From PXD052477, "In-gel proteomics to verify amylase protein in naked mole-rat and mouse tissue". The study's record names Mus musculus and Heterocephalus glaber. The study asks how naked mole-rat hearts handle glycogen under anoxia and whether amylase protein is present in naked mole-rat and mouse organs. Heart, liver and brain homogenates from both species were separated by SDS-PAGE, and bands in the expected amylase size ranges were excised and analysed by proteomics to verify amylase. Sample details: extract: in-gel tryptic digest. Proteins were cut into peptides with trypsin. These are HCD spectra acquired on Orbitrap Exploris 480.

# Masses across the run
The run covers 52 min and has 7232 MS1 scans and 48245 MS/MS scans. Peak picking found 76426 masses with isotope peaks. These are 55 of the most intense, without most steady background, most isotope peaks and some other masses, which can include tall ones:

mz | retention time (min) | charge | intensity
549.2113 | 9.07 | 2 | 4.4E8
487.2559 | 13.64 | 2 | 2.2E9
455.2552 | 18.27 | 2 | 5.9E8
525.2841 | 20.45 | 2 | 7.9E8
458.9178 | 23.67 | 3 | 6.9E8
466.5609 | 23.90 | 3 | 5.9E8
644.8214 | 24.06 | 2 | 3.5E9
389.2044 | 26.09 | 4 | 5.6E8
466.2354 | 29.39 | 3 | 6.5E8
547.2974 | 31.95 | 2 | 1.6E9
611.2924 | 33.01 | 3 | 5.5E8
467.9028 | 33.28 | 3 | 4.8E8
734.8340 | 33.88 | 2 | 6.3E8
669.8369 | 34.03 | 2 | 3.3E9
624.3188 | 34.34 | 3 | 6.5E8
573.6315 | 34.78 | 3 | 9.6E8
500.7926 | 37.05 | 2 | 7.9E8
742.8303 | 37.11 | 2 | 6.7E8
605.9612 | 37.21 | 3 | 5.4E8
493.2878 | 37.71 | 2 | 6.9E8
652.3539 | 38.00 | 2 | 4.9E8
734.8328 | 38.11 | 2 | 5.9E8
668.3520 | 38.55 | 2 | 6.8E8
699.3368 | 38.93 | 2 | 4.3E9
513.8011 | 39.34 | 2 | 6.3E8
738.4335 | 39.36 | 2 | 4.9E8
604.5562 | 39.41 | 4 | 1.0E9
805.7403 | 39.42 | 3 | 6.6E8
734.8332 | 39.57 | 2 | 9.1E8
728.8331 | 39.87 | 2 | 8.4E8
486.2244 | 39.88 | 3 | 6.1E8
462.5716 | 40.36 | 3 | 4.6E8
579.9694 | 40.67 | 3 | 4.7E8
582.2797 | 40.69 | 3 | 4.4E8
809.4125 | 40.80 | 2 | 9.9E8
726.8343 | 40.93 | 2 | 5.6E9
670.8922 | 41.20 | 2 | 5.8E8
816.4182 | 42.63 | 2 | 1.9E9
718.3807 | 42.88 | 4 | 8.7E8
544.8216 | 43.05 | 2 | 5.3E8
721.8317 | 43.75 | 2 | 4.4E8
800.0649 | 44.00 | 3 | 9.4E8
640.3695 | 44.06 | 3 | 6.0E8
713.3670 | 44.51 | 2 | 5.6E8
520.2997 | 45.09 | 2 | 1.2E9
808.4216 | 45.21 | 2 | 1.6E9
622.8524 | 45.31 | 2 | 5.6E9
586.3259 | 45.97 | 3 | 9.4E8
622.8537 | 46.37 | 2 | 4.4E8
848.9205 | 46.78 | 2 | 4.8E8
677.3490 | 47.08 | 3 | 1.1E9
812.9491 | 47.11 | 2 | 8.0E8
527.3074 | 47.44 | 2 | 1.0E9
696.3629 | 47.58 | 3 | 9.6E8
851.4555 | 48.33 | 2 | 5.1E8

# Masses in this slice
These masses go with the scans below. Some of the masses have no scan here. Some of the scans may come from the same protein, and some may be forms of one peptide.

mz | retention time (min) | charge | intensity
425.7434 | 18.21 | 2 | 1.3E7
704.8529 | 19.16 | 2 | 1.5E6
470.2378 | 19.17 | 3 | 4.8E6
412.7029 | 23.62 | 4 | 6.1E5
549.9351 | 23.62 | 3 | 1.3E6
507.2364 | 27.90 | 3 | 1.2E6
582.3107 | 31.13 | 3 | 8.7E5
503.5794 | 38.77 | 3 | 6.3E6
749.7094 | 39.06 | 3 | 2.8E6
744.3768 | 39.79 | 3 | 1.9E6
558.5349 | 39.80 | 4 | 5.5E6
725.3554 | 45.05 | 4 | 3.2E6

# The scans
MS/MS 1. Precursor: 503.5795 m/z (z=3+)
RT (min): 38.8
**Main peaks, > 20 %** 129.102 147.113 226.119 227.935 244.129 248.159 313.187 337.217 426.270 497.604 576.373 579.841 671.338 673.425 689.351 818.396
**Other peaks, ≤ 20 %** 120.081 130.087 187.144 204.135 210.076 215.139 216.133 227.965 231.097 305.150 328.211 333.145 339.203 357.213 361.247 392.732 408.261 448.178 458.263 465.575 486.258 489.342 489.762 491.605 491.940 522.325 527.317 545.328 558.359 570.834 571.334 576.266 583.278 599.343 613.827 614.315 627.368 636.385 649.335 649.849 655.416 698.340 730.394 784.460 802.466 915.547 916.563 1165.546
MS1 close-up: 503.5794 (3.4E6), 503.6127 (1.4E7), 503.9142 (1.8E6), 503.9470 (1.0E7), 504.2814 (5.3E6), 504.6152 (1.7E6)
Fragment ions: 147.113 [y1 +K]; 204.135 [y2 +G]; 730.394 [y6]; 1165.546 [y9 +FC(cam)Q]; 583.278 [y9^2+]; 215.139 [b2 +IT]; 129.102 [y1-H2O]; 130.087 [y1-NH3]; 187.144 [a2]; 120.081 [imm F]
Best hit: ITEFC(cam)QHFLEGK
Est. probability: 90%

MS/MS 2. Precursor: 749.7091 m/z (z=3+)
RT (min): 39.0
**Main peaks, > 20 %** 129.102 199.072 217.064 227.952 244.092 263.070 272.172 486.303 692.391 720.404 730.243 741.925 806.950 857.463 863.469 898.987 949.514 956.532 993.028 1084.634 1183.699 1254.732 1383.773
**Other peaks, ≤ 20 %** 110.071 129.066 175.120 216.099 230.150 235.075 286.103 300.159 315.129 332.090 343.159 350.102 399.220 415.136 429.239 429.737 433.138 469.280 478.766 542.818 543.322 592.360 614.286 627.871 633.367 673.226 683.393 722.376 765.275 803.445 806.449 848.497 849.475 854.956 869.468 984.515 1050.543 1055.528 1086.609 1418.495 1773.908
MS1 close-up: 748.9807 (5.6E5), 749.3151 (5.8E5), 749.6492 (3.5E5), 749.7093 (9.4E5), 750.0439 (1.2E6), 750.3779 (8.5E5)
Fragment ions: 175.120 [y1 +R]; 486.303 [y4 +PTL]; 633.367 [y5 +F]; 720.404 [y6 +S]; 857.463 [y7 +H]; 429.239 [y7^2+]; 956.532 [y8 +V]; 478.766 [y8^2+]; 1084.634 [y9 +K]; 542.818 [y9^2+]; 1183.699 [y10 +V]; 1254.732 [y11 +A]; 627.871 [y11^2+]; 1383.773 [y12 +E]; 692.391 [y12^2+]; 741.925 [y13^2+ +V]; 806.449 [y14^2+ +E]; 863.469 [y15^2+ +N]; 898.987 [y16^2+ +A]; 949.514 [y17^2+ +T]; 993.028 [y18^2+ +S]; 1050.543 [y19^2+ +D]; 263.070 [b2 +M(ox)D]; 350.102 [b3 +S]; 765.275 [b7]; 469.280 [y4-NH3]; 683.393 [y12-H2O^2+]; 854.956 [y15-NH3^2+]; 984.515 [y18-NH3^2+]; 199.072 [b2-CH4SO]; 286.103 [b3-CH4SO]; 332.090 [b3-H2O]; 433.138 [b4-H2O]; 235.075 [a2]; 216.099 [int. NE-CO]; 244.092 [int. NE]; 315.129 [int. ANE]; 343.159 [int. NEV]; 110.071 [imm H]; 543.322 [y9^2+ iso1]; 806.950 [y14^2+ iso1]
Best hit: M(ox)DSTANEVEAVKVHSFPTLR
Est. probability: 99%

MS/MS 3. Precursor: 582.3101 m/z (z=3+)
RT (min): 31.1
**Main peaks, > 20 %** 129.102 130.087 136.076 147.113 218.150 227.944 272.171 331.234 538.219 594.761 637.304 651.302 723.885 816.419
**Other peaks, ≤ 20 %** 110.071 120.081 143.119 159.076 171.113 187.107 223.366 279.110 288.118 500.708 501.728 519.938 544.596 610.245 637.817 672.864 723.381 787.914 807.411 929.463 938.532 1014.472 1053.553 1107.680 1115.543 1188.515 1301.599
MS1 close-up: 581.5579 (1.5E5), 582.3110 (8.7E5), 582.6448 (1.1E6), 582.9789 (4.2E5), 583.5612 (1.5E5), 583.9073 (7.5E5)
Fragment ions: 147.113 [y1 +K]; 218.150 [y2 +A]; 331.234 [y3 +I]; 938.532 [y8]; 1053.553 [y9 +D]; 672.864 [y11^2+ +YK]; 723.381 [y12^2+ +T]; 787.914 [y13^2+ +E]; 816.419 [y14^2+ +G]; 171.113 [b2 +LG]; 1188.515 [b10]; 594.761 [b10^2+]; 1301.599 [b11 +I]; 651.302 [b11^2+]; 129.102 [y1-H2O]; 130.087 [y1-NH3]; 807.411 [y14-H2O^2+]; 143.119 [a2]; 288.118 [int. GET]; 110.071 [imm H]; 136.076 [imm Y]; 723.885 [y12^2+ iso1]
Best hit: LGETYKDHEDIIIAK
Est. probability: 99%

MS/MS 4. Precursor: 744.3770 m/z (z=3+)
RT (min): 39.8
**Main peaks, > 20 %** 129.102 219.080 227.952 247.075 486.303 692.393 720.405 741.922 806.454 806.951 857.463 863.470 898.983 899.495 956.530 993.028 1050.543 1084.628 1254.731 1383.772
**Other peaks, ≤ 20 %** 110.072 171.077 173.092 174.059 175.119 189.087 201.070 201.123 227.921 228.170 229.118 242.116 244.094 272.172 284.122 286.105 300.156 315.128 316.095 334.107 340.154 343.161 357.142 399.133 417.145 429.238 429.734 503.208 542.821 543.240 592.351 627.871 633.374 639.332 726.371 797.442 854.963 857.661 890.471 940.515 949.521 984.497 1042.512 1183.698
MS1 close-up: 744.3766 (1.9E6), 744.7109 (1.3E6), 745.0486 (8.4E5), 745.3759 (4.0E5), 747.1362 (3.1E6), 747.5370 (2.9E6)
Against scan 2, the neutral mass is about 16.00 Da lighter. Shared peaks include that scan's y12^2+, y13^2+, y14^2+, y15^2+, y16^2+, y17^2+, y18^2+ and y19^2+. Shifted by that mass: that scan's b2 to 247.075, b3 to 334.107.
Fragment ions: 175.119 [y1 +R]; 486.303 [y4 +PTL]; 633.374 [y5 +F]; 720.405 [y6 +S]; 857.463 [y7 +H]; 429.238 [y7^2+]; 956.530 [y8 +V]; 1084.628 [y9 +K]; 542.821 [y9^2+]; 1183.698 [y10 +V]; 592.351 [y10^2+]; 1254.731 [y11 +A]; 627.871 [y11^2+]; 1383.772 [y12 +E]; 692.393 [y12^2+]; 741.922 [y13^2+ +V]; 806.454 [y14^2+ +E]; 863.470 [y15^2+ +N]; 898.983 [y16^2+ +A]; 949.521 [y17^2+ +T]; 993.028 [y18^2+ +S]; 1050.543 [y19^2+ +D]; 247.075 [b2 +MD]; 334.107 [b3 +S]; 797.442 [y14-H2O^2+]; 854.963 [y15-NH3^2+]; 890.471 [y16-NH3^2+]; 940.515 [y17-H2O^2+]; 316.095 [b3-H2O]; 417.145 [b4-H2O]; 219.080 [a2]; 171.077 [int. ST-H2O]; 173.092 [int. TA]; 189.087 [int. ST]; 201.123 [int. EV-CO]; 228.170 [int. VK]; 229.118 [int. EV]; 244.094 [int. NE]; 300.156 [int. VEA]; 315.128 [int. ANE]; 343.161 [int. NEV]; 110.072 [imm H]; 806.951 [y14^2+ iso1]
Best hit: MDSTANEVEAVKVHSFPTLR
Est. probability: 99%

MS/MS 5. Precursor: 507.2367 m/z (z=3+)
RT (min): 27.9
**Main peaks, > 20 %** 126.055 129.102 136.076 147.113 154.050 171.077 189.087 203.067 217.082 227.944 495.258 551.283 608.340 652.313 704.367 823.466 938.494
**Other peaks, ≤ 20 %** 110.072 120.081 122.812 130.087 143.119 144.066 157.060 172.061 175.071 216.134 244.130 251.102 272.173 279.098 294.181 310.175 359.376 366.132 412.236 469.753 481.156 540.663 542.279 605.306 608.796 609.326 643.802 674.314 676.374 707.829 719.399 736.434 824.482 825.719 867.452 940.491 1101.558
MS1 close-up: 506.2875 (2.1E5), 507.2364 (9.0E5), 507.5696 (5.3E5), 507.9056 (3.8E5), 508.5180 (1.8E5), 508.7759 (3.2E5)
Fragment ions: 147.113 [y1 +K]; 294.181 [y2 +F]; 495.258 [y4 +SN]; 608.340 [y5 +L]; 736.434 [y6 +K]; 823.466 [y7 +S]; 412.236 [y7^2+]; 938.494 [y8 +D]; 469.753 [y8^2+]; 1101.558 [y9 +Y]; 551.283 [y9^2+]; 608.796 [y10^2+ +D]; 652.313 [y11^2+ +S]; 217.082 [b2 +SE]; 129.102 [y1-H2O]; 130.087 [y1-NH3]; 542.279 [y9-H2O^2+]; 643.802 [y11-NH3^2+]; 707.829 [y12-H2O^2+]; 189.087 [a2]; 175.071 [int. SD-CO]; 203.067 [int. SD]; 216.134 [int. SK]; 251.102 [int. DY-CO]; 279.098 [int. DY]; 366.132 [int. SDY]; 481.156 [int. SDYD]; 120.081 [imm F]; 136.076 [imm Y]
Best hit: SESDYDSKLSNFK
Est. probability: 99%

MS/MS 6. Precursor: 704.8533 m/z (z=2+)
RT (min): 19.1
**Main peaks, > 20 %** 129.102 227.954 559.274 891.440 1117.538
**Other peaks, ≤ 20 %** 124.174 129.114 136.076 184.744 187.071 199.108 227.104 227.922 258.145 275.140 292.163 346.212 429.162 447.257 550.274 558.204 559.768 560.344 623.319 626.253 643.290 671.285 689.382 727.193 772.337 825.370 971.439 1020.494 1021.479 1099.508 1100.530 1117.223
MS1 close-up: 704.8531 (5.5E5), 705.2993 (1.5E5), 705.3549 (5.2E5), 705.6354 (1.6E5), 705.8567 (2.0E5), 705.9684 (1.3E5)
Fragment ions: 346.212 [y3 +AQK]; 447.257 [y4 +T]; 560.344 [y5 +L]; 689.382 [y6 +E]; 891.440 [y8 +SD]; 1020.494 [y9 +E]; 1117.538 [y10 +P]; 559.274 [y10^2+]; 623.319 [y11^2+ +K]; 292.163 [b2 +YK]; 129.102 [y1-H2O]; 258.145 [y2-NH3]; 1099.508 [y10-H2O]; 1100.530 [y10-NH3]; 550.274 [y10-H2O^2+]; 275.140 [b2-NH3]; 199.108 [int. PE-CO]; 227.104 [int. PE]; 429.162 [int. PESD]; 558.204 [int. PESDE]; 671.285 [int. PESDEL]; 136.076 [imm Y]
Best hit: YKPESDELTAQK
Est. probability: 99%

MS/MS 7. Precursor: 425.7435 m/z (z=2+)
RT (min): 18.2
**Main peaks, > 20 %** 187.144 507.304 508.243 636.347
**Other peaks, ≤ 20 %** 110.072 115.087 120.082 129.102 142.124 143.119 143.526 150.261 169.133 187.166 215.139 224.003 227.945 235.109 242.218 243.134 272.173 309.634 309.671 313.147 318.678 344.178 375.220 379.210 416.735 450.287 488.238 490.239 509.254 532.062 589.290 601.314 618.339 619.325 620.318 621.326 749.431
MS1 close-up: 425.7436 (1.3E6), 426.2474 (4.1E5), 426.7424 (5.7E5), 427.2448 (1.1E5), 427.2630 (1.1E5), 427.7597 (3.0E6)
Fragment ions: 450.287 [y3 +FRK]; 507.304 [y4 +G]; 636.347 [y5 +E]; 318.678 [y5^2+]; 749.431 [y6 +L]; 375.220 [y6^2+]; 215.139 [b2 +TL]; 344.178 [b3 +E]; 129.102 [y1-H2O]; 618.339 [y5-H2O]; 619.325 [y5-NH3]; 309.671 [y5-H2O^2+]; 187.144 [a2]; 416.735 [precursor-H2O^2+]; 243.134 [int. LE]; 490.239 [int. EGFR]; 120.082 [imm F]
Best hit: TLEGFRK
Est. probability: 95%

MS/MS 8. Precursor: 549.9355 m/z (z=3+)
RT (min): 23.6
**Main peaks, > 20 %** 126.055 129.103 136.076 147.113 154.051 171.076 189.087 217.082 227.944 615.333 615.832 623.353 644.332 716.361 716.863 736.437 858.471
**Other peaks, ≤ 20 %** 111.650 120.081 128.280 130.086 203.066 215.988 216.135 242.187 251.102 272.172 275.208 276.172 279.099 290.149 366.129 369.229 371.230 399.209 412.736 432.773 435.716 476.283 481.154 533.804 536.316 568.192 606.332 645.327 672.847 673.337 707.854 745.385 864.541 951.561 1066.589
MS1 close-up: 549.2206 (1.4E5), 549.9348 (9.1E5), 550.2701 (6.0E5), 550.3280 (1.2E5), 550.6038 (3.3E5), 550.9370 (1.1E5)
Compared with scan 5, the neutral mass is about 128.10 Da heavier. Recurring here: that scan's b2 and y1. Moved by the same mass, divided by the ion's charge: that scan's y4 to 623.353 (y5 here), y5 to 736.437 (y6 here), y6 to 864.541 (y7 here), y7 to 951.561 (y8 here), y7^2+ to 476.283 (y8^2+ here).
Fragment ions: 147.113 [y1 +K]; 275.208 [y2 +K]; 536.316 [y4 +NF]; 623.353 [y5 +S]; 736.437 [y6 +L]; 864.541 [y7 +K]; 432.773 [y7^2+]; 951.561 [y8 +S]; 476.283 [y8^2+]; 1066.589 [y9 +D]; 533.804 [y9^2+]; 615.333 [y10^2+ +Y]; 672.847 [y11^2+ +D]; 716.361 [y12^2+ +S]; 217.082 [b2 +SE]; 129.103 [y1-H2O]; 130.086 [y1-NH3]; 606.332 [y5-NH3]; 707.854 [y12-NH3^2+]; 189.087 [a2]; 203.066 [int. SD]; 216.135 [int. SK]; 242.187 [int. KL]; 251.102 [int. DY-CO]; 276.172 [int. FK]; 279.099 [int. DY]; 366.129 [int. SDY]; 481.154 [int. SDYD]; 120.081 [imm F]; 136.076 [imm Y]; 615.832 [y10^2+ iso1]; 716.863 [y12^2+ iso1]
Best hit: SESDYDSKLSNFKK
Est. probability: 99%

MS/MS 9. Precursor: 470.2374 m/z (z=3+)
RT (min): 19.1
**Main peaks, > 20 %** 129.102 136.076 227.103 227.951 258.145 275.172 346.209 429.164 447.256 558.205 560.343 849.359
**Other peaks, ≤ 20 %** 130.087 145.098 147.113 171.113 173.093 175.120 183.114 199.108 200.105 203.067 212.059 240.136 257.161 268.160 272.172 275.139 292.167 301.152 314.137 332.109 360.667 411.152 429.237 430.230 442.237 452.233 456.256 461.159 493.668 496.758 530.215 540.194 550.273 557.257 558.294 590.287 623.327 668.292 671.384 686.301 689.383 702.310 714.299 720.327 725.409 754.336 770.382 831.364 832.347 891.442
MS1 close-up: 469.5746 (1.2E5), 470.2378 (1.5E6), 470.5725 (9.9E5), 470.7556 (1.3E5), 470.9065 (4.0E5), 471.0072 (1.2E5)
The same neutral mass as scan 6, at another charge and at about the same time. The peaks in common include scan 6's b2, y3, y4, y5, y6, y8 and y11^2+.
Fragment ions: 147.113 [y1 +K]; 275.172 [y2 +Q]; 346.209 [y3 +A]; 447.256 [y4 +T]; 560.343 [y5 +L]; 689.383 [y6 +E]; 891.442 [y8 +SD]; 623.327 [y11^2+ +KPE]; 292.167 [b2 +YK]; 720.327 [b6]; 360.667 [b6^2+]; 849.359 [b7 +E]; 129.102 [y1-H2O]; 130.087 [y1-NH3]; 257.161 [y2-H2O]; 258.145 [y2-NH3]; 430.230 [y4-NH3]; 671.384 [y6-H2O]; 550.273 [y10-H2O^2+]; 275.139 [b2-NH3]; 702.310 [b6-H2O]; 831.364 [b7-H2O]; 832.347 [b7-NH3]; 145.098 [int. TA-CO]; 173.093 [int. TA]; 199.108 [int. PE-CO]; 200.105 [int. AQ]; 203.067 [int. SD]; 227.103 [int. PE]; 301.152 [int. TAQ]; 314.137 [int. PES]; 332.109 [int. ESD]; 429.164 [int. PESD]; 558.205 [int. PESDE]; 136.076 [imm Y]
Best hit: YKPESDELTAQK
Est. probability: 99%

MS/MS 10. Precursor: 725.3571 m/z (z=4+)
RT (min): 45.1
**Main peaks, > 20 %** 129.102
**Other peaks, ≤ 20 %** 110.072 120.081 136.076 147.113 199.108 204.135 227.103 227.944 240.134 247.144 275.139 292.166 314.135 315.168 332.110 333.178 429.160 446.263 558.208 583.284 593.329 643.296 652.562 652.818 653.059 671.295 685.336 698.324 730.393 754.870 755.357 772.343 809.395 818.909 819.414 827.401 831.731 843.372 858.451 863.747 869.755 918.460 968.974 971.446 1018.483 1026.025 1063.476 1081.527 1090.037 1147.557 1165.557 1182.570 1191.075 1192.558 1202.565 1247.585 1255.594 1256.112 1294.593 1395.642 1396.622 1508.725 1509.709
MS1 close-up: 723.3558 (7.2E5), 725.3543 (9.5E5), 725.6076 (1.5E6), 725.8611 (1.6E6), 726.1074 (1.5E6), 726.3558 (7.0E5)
Against scan 1, the neutral mass is about 1389.68 Da heavier. Shared peaks include that scan's y1, y2, y6, y9 and y9^2+.
Fragment ions: 147.113 [y1 +K]; 204.135 [y2 +G]; 333.178 [y3 +E]; 446.263 [y4 +L]; 593.329 [y5 +F]; 730.393 [y6 +H]; 858.451 [y7 +Q]; 1018.483 [y8 +C(cam)]; 1165.557 [y9 +F]; 583.284 [y9^2+]; 1294.593 [y10 +E]; 1395.642 [y11 +T]; 698.324 [y11^2+]; 1508.725 [y12 +I]; 754.870 [y12^2+]; 818.909 [y13^2+ +K]; 918.460 [y15^2+ +AQ]; 968.974 [y16^2+ +T]; 1090.037 [y18^2+ +EL]; 1147.557 [y19^2+ +D]; 1191.075 [y20^2+ +S]; 1255.594 [y21^2+ +E]; 869.755 [y22^3+ +P]; 292.166 [b2 +YK]; 129.102 [y1-H2O]; 315.168 [y3-H2O]; 1081.527 [y18-NH3^2+]; 1182.570 [y20-NH3^2+]; 275.139 [b2-NH3]; 199.108 [int. PE-CO]; 227.103 [int. PE]; 314.135 [int. PES]; 332.110 [int. ESD]; 429.160 [int. PESD]; 558.208 [int. PESDE]; 110.072 [imm H]; 120.081 [imm F]; 136.076 [imm Y]; 819.414 [y13^2+ iso1]
Best hit: YKPESDELTAQKITEFC(cam)QHFLEGK
Est. probability: 99%

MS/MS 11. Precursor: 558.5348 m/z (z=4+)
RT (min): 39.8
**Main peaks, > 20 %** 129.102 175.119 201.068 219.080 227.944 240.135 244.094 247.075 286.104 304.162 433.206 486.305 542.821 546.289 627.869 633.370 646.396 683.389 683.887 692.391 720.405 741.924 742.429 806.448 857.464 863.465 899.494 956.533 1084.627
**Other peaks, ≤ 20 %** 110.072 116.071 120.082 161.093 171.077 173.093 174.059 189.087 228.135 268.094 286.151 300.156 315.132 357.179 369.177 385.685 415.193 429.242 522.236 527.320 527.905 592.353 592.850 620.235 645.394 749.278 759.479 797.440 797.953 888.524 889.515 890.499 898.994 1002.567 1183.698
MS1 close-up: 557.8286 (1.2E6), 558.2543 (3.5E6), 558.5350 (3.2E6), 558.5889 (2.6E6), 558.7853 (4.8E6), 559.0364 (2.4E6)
The same neutral mass as scan 4, in a different charge state and at about the same time. The peaks in common include scan 4's y10, y10^2+, y11^2+, y12^2+, y13^2+, y14^2+, y15^2+ and y16^2+.
Fragment ions: 175.119 [y1 +R]; 486.305 [y4 +PTL]; 633.370 [y5 +F]; 720.405 [y6 +S]; 857.464 [y7 +H]; 956.533 [y8 +V]; 1084.627 [y9 +K]; 542.821 [y9^2+]; 1183.698 [y10 +V]; 592.353 [y10^2+]; 627.869 [y11^2+ +A]; 692.391 [y12^2+ +E]; 741.924 [y13^2+ +V]; 806.448 [y14^2+ +E]; 863.465 [y15^2+ +N]; 898.994 [y16^2+ +A]; 247.075 [b2 +MD]; 620.235 [b6]; 749.278 [b7 +E]; 683.389 [y12-H2O^2+]; 797.440 [y14-H2O^2+]; 219.080 [a2]; 161.093 [int. ST-CO]; 171.077 [int. ST-H2O]; 173.093 [int. TA]; 189.087 [int. ST]; 244.094 [int. NE]; 300.156 [int. VEA]; 315.132 [int. ANE]; 433.206 [int. SFPT]; 110.072 [imm H]; 120.082 [imm F]; 592.850 [y10^2+ iso1]; 683.887 [y12-H2O^2+ iso1]; 742.429 [y13^2+ iso1]; 899.494 [y16^2+ iso1]
Best hit: MDSTANEVEAVKVHSFPTLR
Est. probability: 99%

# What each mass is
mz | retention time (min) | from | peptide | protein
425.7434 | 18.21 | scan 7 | TLEGFRK | P4HB
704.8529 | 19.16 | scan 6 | YKPESDELTAQK | P4HB
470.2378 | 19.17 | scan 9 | YKPESDELTAQK | P4HB
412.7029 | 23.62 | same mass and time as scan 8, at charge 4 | SESDYDSKLSNFKK | P4HB
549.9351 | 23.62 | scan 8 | SESDYDSKLSNFKK | P4HB
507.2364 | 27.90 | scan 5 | SESDYDSKLSNFK | P4HB
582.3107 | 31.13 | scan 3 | LGETYKDHEDIIIAK | P4HB
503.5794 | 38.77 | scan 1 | ITEFC(cam)QHFLEGK | P4HB
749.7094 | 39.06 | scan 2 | M(ox)DSTANEVEAVKVHSFPTLR | P4HB
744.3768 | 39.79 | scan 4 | MDSTANEVEAVKVHSFPTLR | P4HB
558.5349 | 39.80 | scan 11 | MDSTANEVEAVKVHSFPTLR | P4HB
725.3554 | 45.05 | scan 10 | YKPESDELTAQKITEFC(cam)QHFLEGK | P4HB

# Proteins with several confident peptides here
- Scans 1, 2, 3, 4, 5, 6, 7, 8, 9, 10 and 11: 8 peptides of Protein disulfide-isomerase (P4HB, G5BJ77, Heterocephalus glaber). These scans cover residues 266-279, 329-352, 412-446 and 464-470 of its 509 residues.